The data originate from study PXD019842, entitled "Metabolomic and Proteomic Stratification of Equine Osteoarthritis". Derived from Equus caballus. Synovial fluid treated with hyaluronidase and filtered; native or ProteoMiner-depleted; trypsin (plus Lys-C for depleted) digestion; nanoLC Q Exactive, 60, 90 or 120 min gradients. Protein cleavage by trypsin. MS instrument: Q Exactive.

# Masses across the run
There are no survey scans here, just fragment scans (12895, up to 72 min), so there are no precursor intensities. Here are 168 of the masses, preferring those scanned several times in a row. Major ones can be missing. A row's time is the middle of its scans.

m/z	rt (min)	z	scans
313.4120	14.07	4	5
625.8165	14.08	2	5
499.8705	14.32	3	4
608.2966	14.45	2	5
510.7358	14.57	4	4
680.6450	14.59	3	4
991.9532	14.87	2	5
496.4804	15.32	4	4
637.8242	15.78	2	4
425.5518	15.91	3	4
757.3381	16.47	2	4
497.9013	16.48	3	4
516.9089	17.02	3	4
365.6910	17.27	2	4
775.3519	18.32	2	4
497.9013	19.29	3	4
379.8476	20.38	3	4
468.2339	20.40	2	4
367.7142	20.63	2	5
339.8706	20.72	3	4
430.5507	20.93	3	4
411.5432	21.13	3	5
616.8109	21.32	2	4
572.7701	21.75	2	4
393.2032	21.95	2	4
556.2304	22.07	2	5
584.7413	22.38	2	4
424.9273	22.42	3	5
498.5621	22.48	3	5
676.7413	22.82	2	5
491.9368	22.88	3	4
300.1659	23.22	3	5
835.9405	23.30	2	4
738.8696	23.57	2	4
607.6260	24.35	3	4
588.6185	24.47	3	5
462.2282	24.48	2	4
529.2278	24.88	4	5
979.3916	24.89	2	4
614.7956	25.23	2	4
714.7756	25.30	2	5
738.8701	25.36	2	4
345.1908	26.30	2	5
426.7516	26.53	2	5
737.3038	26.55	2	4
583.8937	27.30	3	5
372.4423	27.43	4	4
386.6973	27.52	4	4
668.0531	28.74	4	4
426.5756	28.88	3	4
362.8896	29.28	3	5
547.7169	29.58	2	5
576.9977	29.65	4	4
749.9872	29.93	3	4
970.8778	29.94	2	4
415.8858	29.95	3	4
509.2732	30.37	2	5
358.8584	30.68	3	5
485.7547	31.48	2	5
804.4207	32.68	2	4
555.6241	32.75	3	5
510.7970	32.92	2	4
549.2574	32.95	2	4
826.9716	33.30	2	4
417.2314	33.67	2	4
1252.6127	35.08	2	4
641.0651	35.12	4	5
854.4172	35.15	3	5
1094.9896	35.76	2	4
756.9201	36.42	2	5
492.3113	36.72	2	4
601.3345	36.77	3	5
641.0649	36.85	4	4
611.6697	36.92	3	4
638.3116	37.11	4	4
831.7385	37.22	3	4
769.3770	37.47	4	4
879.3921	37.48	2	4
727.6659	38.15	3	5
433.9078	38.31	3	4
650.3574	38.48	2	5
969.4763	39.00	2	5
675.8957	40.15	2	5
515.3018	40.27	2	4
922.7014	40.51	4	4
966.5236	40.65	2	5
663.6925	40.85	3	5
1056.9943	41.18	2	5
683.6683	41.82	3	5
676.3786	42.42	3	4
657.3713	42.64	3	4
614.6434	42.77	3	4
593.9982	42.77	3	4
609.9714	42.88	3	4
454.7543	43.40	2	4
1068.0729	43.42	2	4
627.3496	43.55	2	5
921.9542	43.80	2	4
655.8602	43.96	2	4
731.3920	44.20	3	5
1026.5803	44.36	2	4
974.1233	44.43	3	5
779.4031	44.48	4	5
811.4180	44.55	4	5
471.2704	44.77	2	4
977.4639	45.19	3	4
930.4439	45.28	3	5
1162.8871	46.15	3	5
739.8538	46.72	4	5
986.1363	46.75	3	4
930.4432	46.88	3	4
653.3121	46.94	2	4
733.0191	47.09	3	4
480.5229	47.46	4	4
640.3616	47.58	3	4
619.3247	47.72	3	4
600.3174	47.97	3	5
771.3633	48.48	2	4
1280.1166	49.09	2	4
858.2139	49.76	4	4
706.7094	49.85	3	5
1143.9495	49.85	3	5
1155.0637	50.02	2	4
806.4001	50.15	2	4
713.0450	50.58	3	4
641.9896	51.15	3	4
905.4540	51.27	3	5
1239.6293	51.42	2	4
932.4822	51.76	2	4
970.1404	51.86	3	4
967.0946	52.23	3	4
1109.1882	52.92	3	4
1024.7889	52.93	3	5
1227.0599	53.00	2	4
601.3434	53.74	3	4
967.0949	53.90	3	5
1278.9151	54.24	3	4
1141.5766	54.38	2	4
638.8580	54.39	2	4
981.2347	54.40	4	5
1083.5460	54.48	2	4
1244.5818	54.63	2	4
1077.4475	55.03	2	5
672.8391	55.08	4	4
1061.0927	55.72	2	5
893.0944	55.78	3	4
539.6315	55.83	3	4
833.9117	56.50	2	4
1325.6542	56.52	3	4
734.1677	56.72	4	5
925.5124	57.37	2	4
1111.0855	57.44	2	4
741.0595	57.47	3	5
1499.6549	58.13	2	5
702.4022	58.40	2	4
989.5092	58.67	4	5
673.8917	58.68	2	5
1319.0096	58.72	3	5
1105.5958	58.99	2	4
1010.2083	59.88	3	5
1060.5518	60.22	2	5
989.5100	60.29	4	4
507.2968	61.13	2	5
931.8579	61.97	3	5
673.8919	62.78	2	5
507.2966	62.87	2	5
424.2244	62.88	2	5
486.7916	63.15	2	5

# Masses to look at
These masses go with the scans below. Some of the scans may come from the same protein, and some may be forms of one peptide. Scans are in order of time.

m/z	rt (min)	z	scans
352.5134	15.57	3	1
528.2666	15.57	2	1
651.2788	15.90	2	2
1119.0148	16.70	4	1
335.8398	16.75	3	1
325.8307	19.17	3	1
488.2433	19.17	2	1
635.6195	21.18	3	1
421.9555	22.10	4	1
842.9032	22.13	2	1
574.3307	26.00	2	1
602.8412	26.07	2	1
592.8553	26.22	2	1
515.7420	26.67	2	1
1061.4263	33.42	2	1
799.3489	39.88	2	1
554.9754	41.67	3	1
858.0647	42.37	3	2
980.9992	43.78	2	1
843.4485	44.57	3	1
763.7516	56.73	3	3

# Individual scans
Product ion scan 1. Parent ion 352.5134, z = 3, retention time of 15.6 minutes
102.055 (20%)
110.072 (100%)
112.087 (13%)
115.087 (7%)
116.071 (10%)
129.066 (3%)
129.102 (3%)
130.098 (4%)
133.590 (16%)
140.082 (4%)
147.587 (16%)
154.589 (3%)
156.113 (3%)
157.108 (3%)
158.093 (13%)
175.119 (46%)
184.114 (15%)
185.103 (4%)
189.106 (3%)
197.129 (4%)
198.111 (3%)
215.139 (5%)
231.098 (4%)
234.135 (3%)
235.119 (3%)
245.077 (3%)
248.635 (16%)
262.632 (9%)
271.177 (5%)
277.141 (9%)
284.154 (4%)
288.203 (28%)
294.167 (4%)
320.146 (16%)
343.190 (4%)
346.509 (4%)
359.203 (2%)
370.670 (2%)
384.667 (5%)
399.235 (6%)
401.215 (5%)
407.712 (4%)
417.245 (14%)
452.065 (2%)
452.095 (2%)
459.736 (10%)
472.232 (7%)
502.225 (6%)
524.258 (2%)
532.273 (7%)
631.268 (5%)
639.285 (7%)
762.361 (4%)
Fragment ions: 175.119 (y1 +R), 288.203 (y2 +I), 417.245 (y3 +E), 532.273 (y4 +D), 762.361 (y6 +TE), 459.736 (y7^2 +R), 294.167 (b2 +HR), 147.587 (b2^2), 198.111 (b3^2 +T), 524.258 (b4 +E), 262.632 (b4^2), 639.285 (b5 +D), 320.146 (b5^2), 384.667 (b6^2 +E), 157.108 (y1-H2O), 158.093 (y1-NH3), 271.177 (y2-NH3), 399.235 (y3-H2O), 277.141 (b2-NH3), 189.106 (b3-H2O^2), 346.509 (parent-H2O^3), 231.098 (internal TE), 245.077 (internal ED), 502.225 (internal RTED), 102.055 (imm. E), 110.072 (imm. H), 112.087 (imm. R-NH3)
Match: HRTEDEIR (prob. 99%)
From: Complement factor H (CFH, F7E3H8)

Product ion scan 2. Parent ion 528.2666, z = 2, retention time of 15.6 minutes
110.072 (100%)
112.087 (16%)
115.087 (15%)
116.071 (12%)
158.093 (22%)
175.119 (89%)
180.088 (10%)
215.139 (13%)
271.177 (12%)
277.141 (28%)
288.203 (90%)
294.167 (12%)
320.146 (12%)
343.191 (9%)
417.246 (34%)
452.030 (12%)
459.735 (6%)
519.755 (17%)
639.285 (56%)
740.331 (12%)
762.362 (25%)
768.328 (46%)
The same neutral mass as scan 1, in a different charge state and at about the same time. Recurring here: that scan's b2, b5, b5^2, y1, y2, y3, y6 and y7^2.
Fragment ions: 175.119 (y1 +R), 288.203 (y2 +I), 417.246 (y3 +E), 762.362 (y6 +TED), 459.735 (y7^2 +R), 294.167 (b2 +HR), 639.285 (b5 +TED), 320.146 (b5^2), 768.328 (b6 +E), 158.093 (y1-NH3), 271.177 (y2-NH3), 277.141 (b2-NH3), 740.331 (a6), 519.755 (parent-NH3^2), 110.072 (imm. H), 112.087 (imm. R-NH3)
Match: HRTEDEIR (prob. 99%)
From: Complement factor H (CFH, F7E3H8)

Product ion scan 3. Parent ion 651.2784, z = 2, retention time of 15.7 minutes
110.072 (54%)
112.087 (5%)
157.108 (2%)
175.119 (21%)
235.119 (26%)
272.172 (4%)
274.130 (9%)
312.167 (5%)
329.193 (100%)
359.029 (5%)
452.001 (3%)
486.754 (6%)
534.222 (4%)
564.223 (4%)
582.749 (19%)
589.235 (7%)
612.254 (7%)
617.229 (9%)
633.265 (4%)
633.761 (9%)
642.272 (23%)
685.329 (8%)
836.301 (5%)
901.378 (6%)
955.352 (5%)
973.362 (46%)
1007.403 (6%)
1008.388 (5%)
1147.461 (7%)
Fragment ions: 175.119 (y1 +R), 272.172 (y2 +P), 329.193 (y3 +G), 685.329 (y7), 534.222 (y11^2), 582.749 (y12^2 +P), 235.119 (b2 +HP), 617.229 (b6), 973.362 (b10), 564.223 (b12^2 +GP), 157.108 (y1-H2O), 312.167 (y3-NH3), 1147.461 (y12-NH3), 274.130 (b3-H2O), 955.352 (b10-H2O), 589.235 (a6), 642.272 (parent-H2O^2), 110.072 (imm. H), 112.087 (imm. R-NH3)
Match: HPGSSEPGSDGPR with a sodium ion in place of a proton (+21.982 Da) (unlocalised) (prob. 90%)
From: Fibrinogen alpha chain (FGA, A0A3Q2HTG2)

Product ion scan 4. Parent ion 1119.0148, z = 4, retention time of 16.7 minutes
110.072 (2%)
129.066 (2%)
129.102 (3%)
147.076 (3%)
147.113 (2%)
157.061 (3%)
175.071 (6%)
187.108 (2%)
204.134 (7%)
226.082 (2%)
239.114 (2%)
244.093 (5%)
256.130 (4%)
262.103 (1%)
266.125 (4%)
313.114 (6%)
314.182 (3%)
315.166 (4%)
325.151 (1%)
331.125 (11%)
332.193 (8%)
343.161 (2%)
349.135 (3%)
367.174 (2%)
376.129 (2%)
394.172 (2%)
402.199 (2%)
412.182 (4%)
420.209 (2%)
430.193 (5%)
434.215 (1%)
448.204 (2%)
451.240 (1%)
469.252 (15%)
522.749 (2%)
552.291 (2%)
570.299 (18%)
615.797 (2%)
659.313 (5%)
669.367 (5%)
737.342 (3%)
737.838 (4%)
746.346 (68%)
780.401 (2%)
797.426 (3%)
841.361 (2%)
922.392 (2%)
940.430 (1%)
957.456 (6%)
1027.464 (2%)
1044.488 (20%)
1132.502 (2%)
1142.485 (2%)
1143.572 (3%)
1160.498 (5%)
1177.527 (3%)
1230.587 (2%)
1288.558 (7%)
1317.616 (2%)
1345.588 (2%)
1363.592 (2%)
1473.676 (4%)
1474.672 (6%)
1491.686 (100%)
Fragment ions: none
Match: not identified

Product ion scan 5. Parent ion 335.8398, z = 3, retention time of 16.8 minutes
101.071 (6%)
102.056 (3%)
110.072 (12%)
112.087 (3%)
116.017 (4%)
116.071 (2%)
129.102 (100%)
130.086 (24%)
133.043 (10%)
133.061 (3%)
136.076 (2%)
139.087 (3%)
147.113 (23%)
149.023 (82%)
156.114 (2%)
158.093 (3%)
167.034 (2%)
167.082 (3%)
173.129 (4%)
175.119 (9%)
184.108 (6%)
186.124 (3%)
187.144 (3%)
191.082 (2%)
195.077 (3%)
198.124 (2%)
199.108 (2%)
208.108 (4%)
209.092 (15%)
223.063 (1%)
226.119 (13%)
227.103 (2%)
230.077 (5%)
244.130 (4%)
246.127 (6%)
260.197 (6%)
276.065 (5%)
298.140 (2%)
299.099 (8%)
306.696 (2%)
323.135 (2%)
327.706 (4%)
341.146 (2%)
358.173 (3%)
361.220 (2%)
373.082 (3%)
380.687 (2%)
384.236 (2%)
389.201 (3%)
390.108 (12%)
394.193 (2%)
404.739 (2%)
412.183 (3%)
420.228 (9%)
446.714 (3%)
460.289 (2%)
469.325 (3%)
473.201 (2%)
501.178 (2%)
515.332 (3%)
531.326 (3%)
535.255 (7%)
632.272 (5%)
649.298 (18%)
Fragment ions: 147.113 (y1 +K), 260.197 (y2 +L), 420.228 (y3 +C[Carbamidomethyl]), 535.255 (y4 +D), 649.298 (y5 +N), 389.201 (y6^2 +K), 446.714 (y7^2 +D), 129.102 (y1-H2O), 130.086 (y1-NH3), 632.272 (y5-NH3), 380.687 (y6-NH3^2), 358.173 (internal DKN), 390.108 (internal NDC[Carbamidomethyl]), 473.201 (internal DKND), 133.043 (imm. C(cam))
Match: IDKNDC[Carbamidomethyl]LK (prob. 99%)
From: Complement component C9 (C9, P48770)

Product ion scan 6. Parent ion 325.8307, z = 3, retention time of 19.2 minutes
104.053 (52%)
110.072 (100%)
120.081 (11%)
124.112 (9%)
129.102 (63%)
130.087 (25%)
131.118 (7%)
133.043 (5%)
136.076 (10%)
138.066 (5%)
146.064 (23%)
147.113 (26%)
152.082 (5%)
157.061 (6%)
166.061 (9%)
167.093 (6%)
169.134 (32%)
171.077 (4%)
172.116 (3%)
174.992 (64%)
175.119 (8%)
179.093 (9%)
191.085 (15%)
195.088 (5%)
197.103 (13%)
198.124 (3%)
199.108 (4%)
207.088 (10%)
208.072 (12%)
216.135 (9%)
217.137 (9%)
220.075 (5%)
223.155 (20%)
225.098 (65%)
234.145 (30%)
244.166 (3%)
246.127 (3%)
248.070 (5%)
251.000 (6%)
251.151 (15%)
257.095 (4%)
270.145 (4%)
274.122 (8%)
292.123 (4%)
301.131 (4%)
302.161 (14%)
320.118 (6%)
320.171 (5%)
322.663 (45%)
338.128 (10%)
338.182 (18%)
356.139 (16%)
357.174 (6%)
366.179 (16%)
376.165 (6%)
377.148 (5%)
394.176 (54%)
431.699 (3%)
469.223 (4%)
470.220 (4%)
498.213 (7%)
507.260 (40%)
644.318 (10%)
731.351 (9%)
Fragment ions: 147.113 (y1 +K), 234.145 (y2 +S), 394.176 (y3 +C[Carbamidomethyl]), 507.260 (y4 +I), 644.318 (y5 +H), 322.663 (y5^2), 731.351 (y6 +S), 366.179 (y6^2), 431.699 (y7^2 +M), 469.223 (b4), 129.102 (y1-H2O), 130.087 (y1-NH3), 216.135 (y2-H2O), 376.165 (y3-H2O), 377.148 (y3-NH3), 357.174 (y6-H2O^2), 217.137 (a2), 197.103 (internal SH-CO), 207.088 (internal SH-H2O), 220.075 (internal C[Carbamidomethyl]S-CO), 223.155 (internal HI-CO), 225.098 (internal SH), 246.127 (internal IC[Carbamidomethyl]-CO), 248.070 (internal C[Carbamidomethyl]S), 251.151 (internal HI), 274.122 (internal IC[Carbamidomethyl]), 320.171 (internal SHI-H2O), 338.128 (internal MSH-H2O), 338.182 (internal SHI), 356.139 (internal MSH), 498.213 (internal SHIC[Carbamidomethyl]), 104.053 (imm. M), 110.072 (imm. H), 133.043 (imm. C(cam))
Match: IMSHIC[Carbamidomethyl]SK (prob. 99%)
From: Afamin (AFM, F7B3I5)

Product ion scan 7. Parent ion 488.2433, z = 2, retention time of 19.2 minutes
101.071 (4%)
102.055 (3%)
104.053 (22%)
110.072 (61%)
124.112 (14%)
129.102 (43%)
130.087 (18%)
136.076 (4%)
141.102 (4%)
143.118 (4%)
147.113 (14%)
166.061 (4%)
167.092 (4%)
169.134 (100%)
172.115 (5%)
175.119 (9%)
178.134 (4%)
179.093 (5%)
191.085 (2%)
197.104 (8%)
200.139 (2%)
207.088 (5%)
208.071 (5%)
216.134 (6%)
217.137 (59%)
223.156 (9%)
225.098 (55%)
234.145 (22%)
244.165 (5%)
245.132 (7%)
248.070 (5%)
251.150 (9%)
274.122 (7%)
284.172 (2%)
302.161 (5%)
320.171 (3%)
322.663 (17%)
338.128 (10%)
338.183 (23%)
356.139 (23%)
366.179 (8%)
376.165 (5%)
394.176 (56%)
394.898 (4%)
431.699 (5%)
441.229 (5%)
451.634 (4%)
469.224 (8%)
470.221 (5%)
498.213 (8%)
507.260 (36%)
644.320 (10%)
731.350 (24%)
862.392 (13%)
Same neutral mass as scan 6, at another charge and at about the same time. The peaks in common include that scan's y2, y3, y4, y5, y5^2, y6, y6^2 and y7^2.
Fragment ions: 147.113 (y1 +K), 234.145 (y2 +S), 394.176 (y3 +C[Carbamidomethyl]), 507.260 (y4 +I), 644.320 (y5 +H), 322.663 (y5^2), 731.350 (y6 +S), 366.179 (y6^2), 862.392 (y7 +M), 431.699 (y7^2), 245.132 (b2 +IM), 469.224 (b4 +SH), 129.102 (y1-H2O), 130.087 (y1-NH3), 216.134 (y2-H2O), 376.165 (y3-H2O), 217.137 (a2), 441.229 (a4), 197.104 (internal SH-CO), 207.088 (internal SH-H2O), 223.156 (internal HI-CO), 225.098 (internal SH), 248.070 (internal C[Carbamidomethyl]S), 251.150 (internal HI), 274.122 (internal IC[Carbamidomethyl]), 320.171 (internal SHI-H2O), 338.128 (internal MSH-H2O), 338.183 (internal SHI), 356.139 (internal MSH), 498.213 (internal SHIC[Carbamidomethyl]), 104.053 (imm. M), 110.072 (imm. H)
Match: IMSHIC[Carbamidomethyl]SK (prob. 99%)
From: Afamin (AFM, F7B3I5)

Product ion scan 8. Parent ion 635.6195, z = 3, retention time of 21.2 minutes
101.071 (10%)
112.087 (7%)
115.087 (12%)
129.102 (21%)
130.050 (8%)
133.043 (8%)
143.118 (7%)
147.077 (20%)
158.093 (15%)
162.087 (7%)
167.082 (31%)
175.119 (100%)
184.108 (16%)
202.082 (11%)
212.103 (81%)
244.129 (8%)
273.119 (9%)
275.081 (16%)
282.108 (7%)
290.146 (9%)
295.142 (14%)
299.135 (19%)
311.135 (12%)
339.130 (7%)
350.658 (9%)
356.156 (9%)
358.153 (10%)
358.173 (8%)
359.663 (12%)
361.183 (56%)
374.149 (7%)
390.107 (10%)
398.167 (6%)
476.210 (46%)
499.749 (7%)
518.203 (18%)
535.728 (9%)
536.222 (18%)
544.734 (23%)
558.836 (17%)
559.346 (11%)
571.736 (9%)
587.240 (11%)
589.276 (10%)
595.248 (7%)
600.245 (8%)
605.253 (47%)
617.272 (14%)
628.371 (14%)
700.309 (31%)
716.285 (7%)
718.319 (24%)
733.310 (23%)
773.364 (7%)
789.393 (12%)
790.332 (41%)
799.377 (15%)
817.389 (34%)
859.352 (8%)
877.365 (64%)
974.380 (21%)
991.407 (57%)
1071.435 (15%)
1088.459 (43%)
Fragment ions: 175.119 (y1 +R), 290.146 (y2 +D), 361.183 (y3 +A), 476.210 (y4 +D), 605.253 (y5 +E), 733.310 (y6 +Q), 790.332 (y7 +G), 877.365 (y8 +S), 991.407 (y9 +N), 1088.459 (y10 +P), 544.734 (y10^2), 244.129 (b2 +KD), 358.173 (b3 +N), 518.203 (b4 +C[Carbamidomethyl]), 617.272 (b5 +V), 718.319 (b6 +T), 359.663 (b6^2), 817.389 (b7 +V), 158.093 (y1-NH3), 273.119 (y2-NH3), 587.240 (y5-H2O), 716.285 (y6-NH3), 358.153 (y6-H2O^2), 859.352 (y8-H2O), 974.380 (y9-NH3), 1071.435 (y10-NH3), 535.728 (y10-H2O^2), 536.222 (y10-NH3^2), 600.245 (b5-NH3), 700.309 (b6-H2O), 350.658 (b6-H2O^2), 799.377 (b7-H2O), 589.276 (a5), 789.393 (a7), 184.108 (internal PN-CO), 202.082 (internal NS), 212.103 (internal PN), 275.081 (internal NC[Carbamidomethyl]), 299.135 (internal PNS), 356.156 (internal PNSG), 374.149 (internal NC[Carbamidomethyl]V), 390.107 (internal DNC[Carbamidomethyl]), 101.071 (imm. Q), 112.087 (imm. R-NH3), 133.043 (imm. C(cam))
Match: KDNC[Carbamidomethyl]VTVPNSGQEDADR (prob. 99%)
From: Cartilage oligomeric matrix protein (COMP, F6U3D3)

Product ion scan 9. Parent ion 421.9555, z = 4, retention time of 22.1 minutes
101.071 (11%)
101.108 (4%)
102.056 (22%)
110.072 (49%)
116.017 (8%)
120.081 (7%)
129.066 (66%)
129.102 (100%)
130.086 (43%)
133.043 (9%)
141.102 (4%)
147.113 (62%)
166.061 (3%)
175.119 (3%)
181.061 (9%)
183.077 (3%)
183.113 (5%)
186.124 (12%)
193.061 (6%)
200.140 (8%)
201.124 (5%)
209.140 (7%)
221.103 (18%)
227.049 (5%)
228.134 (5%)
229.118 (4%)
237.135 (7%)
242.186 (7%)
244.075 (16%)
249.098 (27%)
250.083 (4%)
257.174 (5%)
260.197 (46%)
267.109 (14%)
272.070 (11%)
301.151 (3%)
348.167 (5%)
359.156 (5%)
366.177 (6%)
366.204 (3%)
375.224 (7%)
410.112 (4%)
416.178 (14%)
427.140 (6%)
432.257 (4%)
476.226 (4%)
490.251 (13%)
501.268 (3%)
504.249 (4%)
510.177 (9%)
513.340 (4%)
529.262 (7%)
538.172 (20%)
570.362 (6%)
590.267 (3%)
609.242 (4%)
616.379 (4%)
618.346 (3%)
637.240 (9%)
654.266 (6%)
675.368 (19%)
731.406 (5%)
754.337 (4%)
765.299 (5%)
Fragment ions: 147.113 (y1 +K), 260.197 (y2 +L), 375.224 (y3 +D), 490.251 (y4 +D), 618.346 (y5 +K), 675.368 (y6 +G), 129.102 (y1-H2O), 130.086 (y1-NH3), 242.186 (y2-H2O), 272.070 (b2-H2O), 538.172 (b4-H2O), 637.240 (b5-H2O), 765.299 (b6-H2O), 102.056 (a1), 301.151 (internal GKD), 348.167 (internal EHV-H2O), 359.156 (internal KDD), 366.177 (internal EHV), 416.178 (internal GKDD), 427.140 (internal C[Carbamidomethyl]EH), 101.071 (imm. Q), 101.108 (imm. K), 110.072 (imm. H), 133.043 (imm. C(cam))
Match: EC[Carbamidomethyl]EHVQNLGKDDLK (prob. 90%)
From: Afamin (AFM, F7B3I5)

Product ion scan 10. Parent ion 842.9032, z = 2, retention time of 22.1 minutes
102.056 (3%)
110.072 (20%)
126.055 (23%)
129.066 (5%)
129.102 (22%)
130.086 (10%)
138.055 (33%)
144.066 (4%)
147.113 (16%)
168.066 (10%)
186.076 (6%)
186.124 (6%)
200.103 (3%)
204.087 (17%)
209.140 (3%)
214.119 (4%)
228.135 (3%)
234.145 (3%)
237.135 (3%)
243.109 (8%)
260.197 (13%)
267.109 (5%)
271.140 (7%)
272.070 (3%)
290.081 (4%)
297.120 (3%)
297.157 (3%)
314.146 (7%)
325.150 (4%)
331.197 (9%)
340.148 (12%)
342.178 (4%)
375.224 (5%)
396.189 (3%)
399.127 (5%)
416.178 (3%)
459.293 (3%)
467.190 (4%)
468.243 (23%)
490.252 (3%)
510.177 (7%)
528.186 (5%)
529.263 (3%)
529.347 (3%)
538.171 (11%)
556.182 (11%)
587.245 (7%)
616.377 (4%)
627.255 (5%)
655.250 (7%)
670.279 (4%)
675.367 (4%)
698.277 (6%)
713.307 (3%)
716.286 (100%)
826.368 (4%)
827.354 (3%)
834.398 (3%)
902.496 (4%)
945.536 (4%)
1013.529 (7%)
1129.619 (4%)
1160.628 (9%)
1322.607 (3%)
The same neutral mass as scan 9, in a different charge state and at about the same time. Recurring here: scan 9's y1, y2, y3, y4 and y6.
Fragment ions: 147.113 (y1 +K), 260.197 (y2 +L), 375.224 (y3 +D), 490.252 (y4 +D), 675.367 (y6 +GK), 902.496 (y8 +NL), 1129.619 (y10 +VQ), 290.081 (b2 +EC[Carbamidomethyl]), 556.182 (b4 +EH), 655.250 (b5 +V), 713.307 (b12^2), 129.102 (y1-H2O), 130.086 (y1-NH3), 1013.529 (y9-NH3), 272.070 (b2-H2O), 538.171 (b4-H2O), 102.056 (a1), 528.186 (a4), 627.255 (a5), 416.178 (internal GKDD), 110.072 (imm. H)
Match: EC[Carbamidomethyl]EHVQNLGKDDLK (prob. 99%)
From: Afamin (AFM, F7B3I5)
Probably mixed in: VNGAAISQGVQTTKPSK (2+, m/z 843.46): 214.119 (b2), 234.145 (y2), 271.140 (b3), 331.197 (y3), 342.178 (b4), 459.293 (y4), 945.536 (y9), 1160.628 (y11)

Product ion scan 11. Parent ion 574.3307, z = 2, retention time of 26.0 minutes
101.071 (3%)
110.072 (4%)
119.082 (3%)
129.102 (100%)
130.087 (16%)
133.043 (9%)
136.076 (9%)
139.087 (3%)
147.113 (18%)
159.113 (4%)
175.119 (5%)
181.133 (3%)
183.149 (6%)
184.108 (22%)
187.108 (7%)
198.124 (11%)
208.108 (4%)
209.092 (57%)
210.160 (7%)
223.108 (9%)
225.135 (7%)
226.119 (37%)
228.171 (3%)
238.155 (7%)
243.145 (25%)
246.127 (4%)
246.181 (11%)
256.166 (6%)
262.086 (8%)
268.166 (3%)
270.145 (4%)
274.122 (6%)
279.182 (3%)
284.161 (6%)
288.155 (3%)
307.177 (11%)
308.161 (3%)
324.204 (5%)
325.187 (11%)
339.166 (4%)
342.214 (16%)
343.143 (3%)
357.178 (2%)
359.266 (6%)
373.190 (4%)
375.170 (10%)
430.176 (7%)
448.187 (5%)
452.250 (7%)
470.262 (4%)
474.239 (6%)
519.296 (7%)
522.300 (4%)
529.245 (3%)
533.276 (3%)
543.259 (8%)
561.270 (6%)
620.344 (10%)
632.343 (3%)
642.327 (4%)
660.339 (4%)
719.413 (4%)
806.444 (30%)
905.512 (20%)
Fragment ions: 147.113 (y1 +K), 246.181 (y2 +V), 359.266 (y3 +L), 519.296 (y4 +C[Carbamidomethyl]), 620.344 (y5 +T), 719.413 (y6 +V), 806.444 (y7 +S), 905.512 (y8 +V), 243.145 (b2 +NK), 342.214 (b3 +V), 129.102 (y1-H2O), 130.087 (y1-NH3), 228.171 (y2-H2O), 225.135 (b2-H2O), 226.119 (b2-NH3), 324.204 (b3-H2O), 325.187 (b3-NH3), 270.145 (internal SVT-H2O), 288.155 (internal SVT), 373.190 (internal C[Carbamidomethyl]LV), 375.170 (internal TC[Carbamidomethyl]L), 448.187 (internal SVTC[Carbamidomethyl]), 474.239 (internal VTC[Carbamidomethyl]L), 133.043 (imm. C(cam))
Match: NKVSVTC[Carbamidomethyl]LVK (prob. 99%)
From: Immunoglobulin heavy constant mu (IGHM, A0A5F5PLA4)

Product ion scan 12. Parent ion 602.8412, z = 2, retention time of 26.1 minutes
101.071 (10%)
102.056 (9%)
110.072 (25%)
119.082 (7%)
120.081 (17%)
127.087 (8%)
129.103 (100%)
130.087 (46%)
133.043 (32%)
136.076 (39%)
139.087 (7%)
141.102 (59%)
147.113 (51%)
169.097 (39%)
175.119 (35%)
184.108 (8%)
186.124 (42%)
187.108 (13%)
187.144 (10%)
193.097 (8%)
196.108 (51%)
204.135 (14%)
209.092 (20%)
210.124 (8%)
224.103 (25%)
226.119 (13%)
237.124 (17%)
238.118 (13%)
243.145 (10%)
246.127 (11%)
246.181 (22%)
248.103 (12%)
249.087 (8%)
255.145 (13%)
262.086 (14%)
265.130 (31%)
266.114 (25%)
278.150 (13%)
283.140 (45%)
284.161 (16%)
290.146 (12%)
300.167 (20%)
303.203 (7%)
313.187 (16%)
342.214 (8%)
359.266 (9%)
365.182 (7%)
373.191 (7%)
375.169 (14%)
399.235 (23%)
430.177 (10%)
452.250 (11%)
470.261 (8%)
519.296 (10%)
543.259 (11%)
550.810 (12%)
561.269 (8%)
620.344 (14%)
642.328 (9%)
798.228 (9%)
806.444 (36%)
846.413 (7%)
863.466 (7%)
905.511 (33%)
Compared with scan 11, the neutral mass is about 57.02 Da heavier. The peaks in common include scan 11's y1, y2, y3, y4, y5, y7 and y8. Moved by the same mass: that scan's b2 to 300.167, b3 to 399.235.
Fragment ions: 147.113 (y1 +K), 246.181 (y2 +V), 359.266 (y3 +L), 519.296 (y4 +C[Carbamidomethyl]), 620.344 (y5 +T), 806.444 (y7 +SV), 905.511 (y8 +V), 300.167 (b2 +[Carbamidomethyl]-NK), 399.235 (b3 +V), 846.413 (b7), 129.103 (y1-H2O), 130.087 (y1-NH3), 283.140 (b2-NH3), 373.191 (internal C[Carbamidomethyl]LV), 375.169 (internal TC[Carbamidomethyl]L), 133.043 (imm. C(cam))
Match: [Carbamidomethyl]-NKVSVTC[Carbamidomethyl]LVK (prob. 55%); or NK[Carbamidomethyl]VSVTC[Carbamidomethyl]LVK (prob. 20%)
The peaks do not settle the modification site.
From: Immunoglobulin heavy constant mu (IGHM, A0A5F5PLA4), if the peptide is right

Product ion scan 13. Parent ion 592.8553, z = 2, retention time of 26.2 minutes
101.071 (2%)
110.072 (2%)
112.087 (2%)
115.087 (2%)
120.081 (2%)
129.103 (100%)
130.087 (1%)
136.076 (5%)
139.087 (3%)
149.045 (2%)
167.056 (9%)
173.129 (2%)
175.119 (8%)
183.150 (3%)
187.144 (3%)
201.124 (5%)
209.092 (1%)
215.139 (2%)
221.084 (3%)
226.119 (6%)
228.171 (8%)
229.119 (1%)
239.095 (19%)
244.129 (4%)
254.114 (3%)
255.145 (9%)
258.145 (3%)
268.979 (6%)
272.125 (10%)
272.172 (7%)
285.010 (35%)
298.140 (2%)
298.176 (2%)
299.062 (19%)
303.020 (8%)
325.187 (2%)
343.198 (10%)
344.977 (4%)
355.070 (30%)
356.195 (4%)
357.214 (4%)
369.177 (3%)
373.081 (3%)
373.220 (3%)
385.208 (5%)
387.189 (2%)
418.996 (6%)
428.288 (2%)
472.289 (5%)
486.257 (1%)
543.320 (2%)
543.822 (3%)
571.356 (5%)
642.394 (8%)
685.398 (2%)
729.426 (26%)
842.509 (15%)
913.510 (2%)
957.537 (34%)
Fragment ions: 175.119 (y1 +R), 272.172 (y2 +P), 373.220 (y3 +T), 472.289 (y4 +V), 571.356 (y5 +V), 642.394 (y6 +A), 729.426 (y7 +S), 842.509 (y8 +I), 957.537 (y9 +D), 228.171 (b2 +VK), 343.198 (b3 +D), 357.214 (b7^2), 255.145 (y2-NH3), 356.195 (y3-NH3), 325.187 (b3-H2O), 258.145 (internal SAV), 298.176 (internal VTP), 387.189 (internal DISA), 112.087 (imm. R-NH3)
Match: VKDISAVVTPR (prob. 99%)
From: Complement factor B (CFB, A0A3Q2IDD2)

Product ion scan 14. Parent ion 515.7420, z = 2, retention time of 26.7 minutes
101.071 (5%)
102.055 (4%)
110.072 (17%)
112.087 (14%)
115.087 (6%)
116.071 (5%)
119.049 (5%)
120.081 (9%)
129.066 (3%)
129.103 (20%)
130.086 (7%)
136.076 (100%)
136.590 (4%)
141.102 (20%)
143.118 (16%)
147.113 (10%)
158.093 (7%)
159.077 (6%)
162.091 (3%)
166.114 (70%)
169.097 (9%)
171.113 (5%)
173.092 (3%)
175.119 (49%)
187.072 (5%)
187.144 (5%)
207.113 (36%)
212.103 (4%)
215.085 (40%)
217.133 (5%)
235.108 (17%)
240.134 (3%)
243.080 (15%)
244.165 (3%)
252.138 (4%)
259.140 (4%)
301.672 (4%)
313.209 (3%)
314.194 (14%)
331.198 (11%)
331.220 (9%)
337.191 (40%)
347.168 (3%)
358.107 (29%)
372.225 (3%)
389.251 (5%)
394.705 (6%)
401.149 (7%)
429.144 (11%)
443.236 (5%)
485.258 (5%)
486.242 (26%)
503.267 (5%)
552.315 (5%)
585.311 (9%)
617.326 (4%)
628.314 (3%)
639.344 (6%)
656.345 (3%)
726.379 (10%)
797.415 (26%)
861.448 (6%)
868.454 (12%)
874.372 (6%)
Fragment ions: 175.119 (y1 +R), 331.220 (y2 +R), 503.267 (y4 +GD), 252.138 (y4^2), 301.672 (y5^2 +V), 337.191 (y6^2 +A), 394.705 (y7^2 +D), 243.080 (b2 +C[Pyro-carbamidomethyl]V), 358.107 (b3 +D), 429.144 (b4 +A), 158.093 (y1-NH3), 313.209 (y2-H2O), 314.194 (y2-NH3), 485.258 (y4-H2O), 486.242 (y4-NH3), 585.311 (y5-NH3), 656.345 (y6-NH3), 215.085 (a2), 401.149 (a4), 112.087 (imm. R-NH3)
Match: C[Pyro-carbamidomethyl]VDAVGDRR (prob. 75%)
From: Complement component C9 (C9, P48770), if the peptide is right

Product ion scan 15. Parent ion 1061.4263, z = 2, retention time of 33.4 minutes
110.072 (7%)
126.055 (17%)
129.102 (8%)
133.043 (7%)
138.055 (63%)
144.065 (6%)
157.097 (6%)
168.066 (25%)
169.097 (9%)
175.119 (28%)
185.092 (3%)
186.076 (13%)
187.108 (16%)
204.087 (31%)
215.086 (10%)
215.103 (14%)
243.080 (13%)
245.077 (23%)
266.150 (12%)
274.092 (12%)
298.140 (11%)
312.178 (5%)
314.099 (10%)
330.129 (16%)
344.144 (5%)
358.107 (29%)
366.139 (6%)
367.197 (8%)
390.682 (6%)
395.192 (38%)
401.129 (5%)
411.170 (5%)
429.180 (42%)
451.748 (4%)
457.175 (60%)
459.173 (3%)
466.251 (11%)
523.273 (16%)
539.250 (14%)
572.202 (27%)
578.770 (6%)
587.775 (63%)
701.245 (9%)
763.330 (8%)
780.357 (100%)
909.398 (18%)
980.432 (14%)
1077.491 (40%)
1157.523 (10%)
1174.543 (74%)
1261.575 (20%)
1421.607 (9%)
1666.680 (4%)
Fragment ions: 175.119 (y1 +R), 312.178 (y2 +H), 466.251 (y4 +PG), 523.273 (y5 +G), 780.357 (y7 +PC[Carbamidomethyl]), 909.398 (y8 +E), 980.432 (y9 +A), 1077.491 (y10 +P), 539.250 (y10^2), 1174.543 (y11 +P), 587.775 (y11^2), 1261.575 (y12 +S), 1421.607 (y13 +C[Carbamidomethyl]), 243.080 (b2 +C[Pyro-carbamidomethyl]V), 358.107 (b3 +D), 457.175 (b4 +V), 572.202 (b5 +D), 701.245 (b6 +E), 763.330 (y7-NH3), 1157.523 (y11-NH3), 578.770 (y11-H2O^2), 215.086 (a2), 429.180 (a4), 157.097 (internal SP-CO), 169.097 (internal PA), 185.092 (internal SP), 187.108 (internal VD-CO), 215.103 (internal VD), 245.077 (internal DE), 266.150 (internal PPA), 298.140 (internal PAE), 330.129 (internal DVD), 344.144 (internal VDE), 395.192 (internal PPAE), 459.173 (internal DVDE), 110.072 (imm. H), 133.043 (imm. C(cam))
Match: C[Pyro-carbamidomethyl]VDVDEC[Carbamidomethyl]SPPAEPC[Carbamidomethyl]GPGHR (prob. 75%)
From: Fibulin-1 (FBLN1, A0A3Q2GXX5), if the peptide is right

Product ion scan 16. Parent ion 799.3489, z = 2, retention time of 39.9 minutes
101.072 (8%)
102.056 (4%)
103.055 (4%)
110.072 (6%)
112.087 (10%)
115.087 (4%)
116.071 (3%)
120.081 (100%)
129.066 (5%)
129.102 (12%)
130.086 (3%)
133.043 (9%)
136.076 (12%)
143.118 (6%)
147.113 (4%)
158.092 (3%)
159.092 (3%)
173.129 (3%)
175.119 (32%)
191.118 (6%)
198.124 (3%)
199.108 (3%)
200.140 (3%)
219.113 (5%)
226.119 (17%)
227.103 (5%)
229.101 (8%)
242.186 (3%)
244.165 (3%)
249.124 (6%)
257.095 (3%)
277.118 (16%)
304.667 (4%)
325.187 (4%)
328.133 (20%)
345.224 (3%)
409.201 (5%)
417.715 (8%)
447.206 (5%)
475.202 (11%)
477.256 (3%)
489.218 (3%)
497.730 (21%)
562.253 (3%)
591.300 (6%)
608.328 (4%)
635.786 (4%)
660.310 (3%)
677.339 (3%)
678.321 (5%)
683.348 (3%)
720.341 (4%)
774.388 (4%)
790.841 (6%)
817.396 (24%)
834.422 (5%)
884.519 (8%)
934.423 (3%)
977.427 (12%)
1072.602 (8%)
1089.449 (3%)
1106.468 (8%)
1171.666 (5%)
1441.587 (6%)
Fragment ions: 175.119 (y1 +R), 608.328 (y4 +NYR), 834.422 (y6 +PE), 417.715 (y6^2), 497.730 (y7^2 +C[Carbamidomethyl]), 562.253 (y8^2 +E), 635.786 (y9^2 +F), 257.095 (b2 +C[Pyro-carbamidomethyl]L), 328.133 (b3 +A), 475.202 (b4 +F), 158.092 (y1-NH3), 477.256 (y3-NH3), 591.300 (y4-NH3), 720.341 (y5-NH3), 817.396 (y6-NH3), 409.201 (y6-NH3^2), 977.427 (y7-NH3), 489.218 (y7-NH3^2), 1106.468 (y8-NH3), 229.101 (a2), 447.206 (a4), 790.841 (parent-NH3^2), 191.118 (internal AF-CO), 199.108 (internal PE-CO), 219.113 (internal AF), 227.103 (internal PE), 249.124 (internal FE-CO), 277.118 (internal FE), 660.310 (internal PENYR), 102.056 (imm. E), 112.087 (imm. R-NH3), 120.081 (imm. F), 133.043 (imm. C(cam)), 136.076 (imm. Y)
Match: C[Pyro-carbamidomethyl]LAFEC[Carbamidomethyl]PENYRR (prob. 75%)
From: Fibulin-1 (FBLN1, A0A3Q2GXX5), if the peptide is right

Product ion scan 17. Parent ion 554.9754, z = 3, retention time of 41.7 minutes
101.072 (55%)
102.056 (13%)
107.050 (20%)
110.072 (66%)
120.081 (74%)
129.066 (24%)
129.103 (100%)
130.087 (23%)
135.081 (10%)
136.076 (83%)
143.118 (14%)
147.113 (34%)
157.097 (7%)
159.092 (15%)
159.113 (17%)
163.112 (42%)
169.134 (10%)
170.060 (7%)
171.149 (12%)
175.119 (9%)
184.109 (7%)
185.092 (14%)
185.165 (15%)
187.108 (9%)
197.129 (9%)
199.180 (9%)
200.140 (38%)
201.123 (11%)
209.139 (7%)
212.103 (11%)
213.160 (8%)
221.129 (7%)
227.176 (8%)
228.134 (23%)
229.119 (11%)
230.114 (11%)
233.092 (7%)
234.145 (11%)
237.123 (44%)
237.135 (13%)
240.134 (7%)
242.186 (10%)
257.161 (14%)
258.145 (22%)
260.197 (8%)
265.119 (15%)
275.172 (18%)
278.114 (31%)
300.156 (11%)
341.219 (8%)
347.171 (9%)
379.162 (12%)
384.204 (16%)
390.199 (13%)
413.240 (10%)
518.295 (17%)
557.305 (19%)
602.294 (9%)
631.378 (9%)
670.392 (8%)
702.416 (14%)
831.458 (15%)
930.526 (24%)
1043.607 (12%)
Fragment ions: 147.113 (y1 +K), 275.172 (y2 +Q), 390.199 (y3 +D), 518.295 (y4 +K), 631.378 (y5 +L), 702.416 (y6 +A), 831.458 (y7 +E), 930.526 (y8 +V), 1043.607 (y9 +I), 129.066 (b2 +GA), 230.114 (b3 +T), 129.103 (y1-H2O), 130.087 (y1-NH3), 257.161 (y2-H2O), 258.145 (y2-NH3), 212.103 (b3-H2O), 602.294 (b6-H2O), 101.072 (a2), 300.156 (internal VEA), 341.219 (internal NII), 379.162 (internal TYN), 413.240 (internal IVEA), 102.056 (imm. E), 136.076 (imm. Y)
Match: GATYNIIVEALKDQK (prob. 99%)
From: Fibronectin (FN1, Q28377)

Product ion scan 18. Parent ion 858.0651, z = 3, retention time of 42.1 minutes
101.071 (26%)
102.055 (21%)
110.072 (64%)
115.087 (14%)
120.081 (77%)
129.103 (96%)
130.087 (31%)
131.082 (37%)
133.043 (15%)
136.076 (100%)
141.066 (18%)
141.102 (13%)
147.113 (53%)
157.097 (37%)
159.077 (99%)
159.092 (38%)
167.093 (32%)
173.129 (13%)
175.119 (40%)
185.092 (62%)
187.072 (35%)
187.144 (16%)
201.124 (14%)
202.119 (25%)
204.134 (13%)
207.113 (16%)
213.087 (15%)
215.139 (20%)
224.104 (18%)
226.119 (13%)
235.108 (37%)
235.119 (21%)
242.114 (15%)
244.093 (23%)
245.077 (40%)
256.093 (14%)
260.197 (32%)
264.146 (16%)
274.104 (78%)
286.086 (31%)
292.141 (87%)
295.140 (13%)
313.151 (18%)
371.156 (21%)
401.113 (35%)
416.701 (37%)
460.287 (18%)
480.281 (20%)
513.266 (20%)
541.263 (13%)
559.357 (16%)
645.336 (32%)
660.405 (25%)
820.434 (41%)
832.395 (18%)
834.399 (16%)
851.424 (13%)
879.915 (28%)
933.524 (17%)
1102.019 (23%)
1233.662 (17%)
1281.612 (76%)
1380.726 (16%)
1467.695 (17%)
Fragment ions: 147.113 (y1 +K), 260.197 (y2 +L), 480.281 (y4 +GY), 851.424 (y7 +QNE), 1281.612 (y11), 1467.695 (y12 +W), 879.915 (y14^2 +PH[Carbamidomethyl]), 159.077 (b2 +TG), 274.104 (b3 +D), 371.156 (b4 +P), 129.103 (y1-H2O), 130.087 (y1-NH3), 834.399 (y7-NH3), 141.066 (b2-H2O), 256.093 (b3-H2O), 131.082 (a2), 157.097 (internal PS-CO), 185.092 (internal PS), 187.072 (internal GE), 213.087 (internal DP), 224.104 (internal PSG-H2O), 242.114 (internal PSG), 244.093 (internal DQ), 264.146 (internal PH[Carbamidomethyl]-CO), 292.141 (internal PH[Carbamidomethyl]), 541.263 (internal PSGEGL), 101.071 (imm. Q), 102.055 (imm. E), 110.072 (imm. H), 120.081 (imm. F), 136.076 (imm. Y), 159.092 (imm. W)
Match: TGDPSGEGLPH[Carbamidomethyl]WPAFDQNEGYLK (prob. 40%)
From: Carboxylic ester hydrolase (LOC100050685, A0A9L0SFT5), if the peptide is right

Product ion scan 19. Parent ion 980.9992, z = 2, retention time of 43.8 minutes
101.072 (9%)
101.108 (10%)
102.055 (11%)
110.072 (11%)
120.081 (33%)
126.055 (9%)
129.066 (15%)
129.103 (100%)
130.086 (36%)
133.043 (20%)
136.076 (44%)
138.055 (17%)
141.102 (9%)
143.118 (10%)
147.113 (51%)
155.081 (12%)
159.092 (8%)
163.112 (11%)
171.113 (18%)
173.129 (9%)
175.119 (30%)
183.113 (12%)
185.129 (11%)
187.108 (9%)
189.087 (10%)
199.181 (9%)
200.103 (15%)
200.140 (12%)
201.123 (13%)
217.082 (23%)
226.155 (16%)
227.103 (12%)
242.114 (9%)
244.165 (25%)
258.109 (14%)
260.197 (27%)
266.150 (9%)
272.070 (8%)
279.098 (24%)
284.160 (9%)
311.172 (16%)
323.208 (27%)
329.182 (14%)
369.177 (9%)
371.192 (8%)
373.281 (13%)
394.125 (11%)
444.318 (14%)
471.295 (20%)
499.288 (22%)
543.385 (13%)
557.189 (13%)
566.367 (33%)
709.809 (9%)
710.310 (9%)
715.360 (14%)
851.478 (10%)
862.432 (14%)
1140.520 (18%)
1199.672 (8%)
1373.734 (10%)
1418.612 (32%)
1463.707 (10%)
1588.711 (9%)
Fragment ions: 147.113 (y1 +K), 260.197 (y2 +I), 373.281 (y3 +L), 444.318 (y4 +A), 543.385 (y5 +V), 200.140 (b2 +KA), 329.182 (b3 +E), 499.288 (b5 +GI), 715.360 (b7 +SE), 862.432 (b8 +F), 1140.520 (b10 +YD), 1418.612 (b12 +YD), 709.809 (b12^2), 1588.711 (b14 +VA), 129.103 (y1-H2O), 130.086 (y1-NH3), 183.113 (b2-NH3), 311.172 (b3-H2O), 369.177 (b4-NH3), 101.108 (a1), 471.295 (a5), 258.109 (internal AEG), 371.192 (internal AEGI), 394.125 (internal DYD), 557.189 (internal YDYD), 102.055 (imm. E), 120.081 (imm. F), 136.076 (imm. Y), 710.310 (b12^2 iso1)
Match: KAEGISEFYDYDVALIK (prob. 99%)
From: Complement factor B (CFB, A0A3Q2IDD2)

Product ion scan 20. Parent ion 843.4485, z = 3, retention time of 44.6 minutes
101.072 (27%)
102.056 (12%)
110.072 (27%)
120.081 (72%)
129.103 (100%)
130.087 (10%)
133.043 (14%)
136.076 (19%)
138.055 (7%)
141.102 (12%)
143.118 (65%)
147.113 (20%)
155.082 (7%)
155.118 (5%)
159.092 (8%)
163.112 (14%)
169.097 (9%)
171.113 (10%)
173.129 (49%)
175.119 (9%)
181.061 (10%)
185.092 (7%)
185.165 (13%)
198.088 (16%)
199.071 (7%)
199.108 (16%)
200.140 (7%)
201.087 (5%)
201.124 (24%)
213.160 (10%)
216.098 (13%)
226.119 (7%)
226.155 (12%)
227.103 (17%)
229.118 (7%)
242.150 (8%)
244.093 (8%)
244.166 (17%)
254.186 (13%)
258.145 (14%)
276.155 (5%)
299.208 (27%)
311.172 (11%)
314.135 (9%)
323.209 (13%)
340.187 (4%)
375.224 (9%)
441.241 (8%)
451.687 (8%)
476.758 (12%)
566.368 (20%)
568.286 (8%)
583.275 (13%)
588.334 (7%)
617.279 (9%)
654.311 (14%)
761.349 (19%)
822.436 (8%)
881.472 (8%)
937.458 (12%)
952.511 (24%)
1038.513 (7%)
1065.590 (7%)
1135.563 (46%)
Fragment ions: 147.113 (y1 +K), 276.155 (y2 +E), 375.224 (y3 +V), 588.334 (y5 +NV), 822.436 (y7 +FS), 937.458 (y8 +D), 1038.513 (y9 +T), 1135.563 (y10 +P), 568.286 (y10^2), 171.113 (b1 +[Carbamidomethyl]-L), 299.208 (b2 +K), 881.472 (b8), 441.241 (b8^2), 952.511 (b9 +A), 476.758 (b9^2), 1065.590 (b10 +L), 129.103 (y1-H2O), 130.087 (y1-NH3), 258.145 (y2-H2O), 141.102 (b2-H2O^2), 143.118 (a1), 244.093 (internal GGE), 314.135 (internal PTD), 340.187 (internal PEL), 583.275 (internal PELGGE), 101.072 (imm. Q), 102.056 (imm. E), 120.081 (imm. F)
Match: [Carbamidomethyl]-LKPELGGEALQSLPTDFSNVVEK (prob. 80%); or LK[Carbamidomethyl]PELGGEALQSLPTDFSNVVEK (prob. 5%)
The peaks do not settle the modification site.
From: Afamin (AFM, F7B3I5)

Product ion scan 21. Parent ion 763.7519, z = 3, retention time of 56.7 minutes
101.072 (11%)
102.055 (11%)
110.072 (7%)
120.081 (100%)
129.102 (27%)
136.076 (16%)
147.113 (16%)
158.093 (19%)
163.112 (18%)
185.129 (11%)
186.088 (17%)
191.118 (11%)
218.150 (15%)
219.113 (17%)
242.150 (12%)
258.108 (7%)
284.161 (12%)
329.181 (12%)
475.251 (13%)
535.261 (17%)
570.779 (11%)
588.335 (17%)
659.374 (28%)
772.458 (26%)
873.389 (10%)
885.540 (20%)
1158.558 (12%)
Fragment ions: 147.113 (y1 +K), 218.150 (y2 +A), 475.251 (y4 +QE), 588.335 (y5 +L), 659.374 (y6 +A), 772.458 (y7 +I), 885.540 (y8 +L), 186.088 (b2 +NA), 873.389 (b8), 1158.558 (b11 +LTA), 129.102 (y1-H2O), 329.181 (y3-H2O), 535.261 (b10-H2O^2), 570.779 (b11-H2O^2), 158.093 (a2), 185.129 (internal IA), 191.118 (internal AF-CO), 219.113 (internal AF), 242.150 (internal LQ), 258.108 (internal QE), 101.072 (imm. Q), 102.055 (imm. E), 120.081 (imm. F)
Match: NAEEKDVSLTAFVLIALQEAK (prob. 99%)
From: Complement C3 (C3, A0A9L0RG95)

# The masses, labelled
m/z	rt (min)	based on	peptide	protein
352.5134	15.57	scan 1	HRTEDEIR	CFH
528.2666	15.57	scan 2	HRTEDEIR	CFH
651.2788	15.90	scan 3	HPGSSEPGSDGPR with a sodium ion in place of a proton (+21.982 Da) (unlocalised)	FGA
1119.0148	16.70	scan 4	no label	-
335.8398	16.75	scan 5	IDKNDC[Carbamidomethyl]LK	C9
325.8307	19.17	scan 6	IMSHIC[Carbamidomethyl]SK	AFM
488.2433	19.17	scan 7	IMSHIC[Carbamidomethyl]SK	AFM
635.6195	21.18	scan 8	KDNC[Carbamidomethyl]VTVPNSGQEDADR	COMP
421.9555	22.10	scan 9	EC[Carbamidomethyl]EHVQNLGKDDLK	AFM
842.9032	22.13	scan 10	EC[Carbamidomethyl]EHVQNLGKDDLK	AFM
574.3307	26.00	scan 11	NKVSVTC[Carbamidomethyl]LVK	IGHM
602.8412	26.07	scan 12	[Carbamidomethyl]-NKVSVTC[Carbamidomethyl]LVK (uncertain)	IGHM, if the peptide is right
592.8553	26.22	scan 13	VKDISAVVTPR	CFB
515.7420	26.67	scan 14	C[Pyro-carbamidomethyl]VDAVGDRR (uncertain)	C9, if the peptide is right
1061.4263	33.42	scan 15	C[Pyro-carbamidomethyl]VDVDEC[Carbamidomethyl]SPPAEPC[Carbamidomethyl]GPGHR (uncertain)	FBLN1, if the peptide is right
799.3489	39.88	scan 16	C[Pyro-carbamidomethyl]LAFEC[Carbamidomethyl]PENYRR (uncertain)	FBLN1, if the peptide is right
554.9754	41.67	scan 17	GATYNIIVEALKDQK	FN1
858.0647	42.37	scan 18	TGDPSGEGLPH[Carbamidomethyl]WPAFDQNEGYLK (only a guess)	Carboxylic ester hydrolase (A0A9L0SFT5), if the peptide is right
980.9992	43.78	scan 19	KAEGISEFYDYDVALIK	CFB
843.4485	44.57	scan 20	[Carbamidomethyl]-LKPELGGEALQSLPTDFSNVVEK (site uncertain)	AFM
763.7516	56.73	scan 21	NAEEKDVSLTAFVLIALQEAK	Complement C3 (A0A9L0RG95)

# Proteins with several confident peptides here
- Scans 6, 7, 9, 10 and 20: 3 peptides of Afamin (AFM, F7B3I5). These scans cover residues 284-291, 415-428 and 557-579 of its 604 residues.
- Scans 13 and 19: 2 peptides of Complement factor B (CFB, A0A3Q2IDD2). These scans cover residues 565-581 and 673-683 of its 768 residues.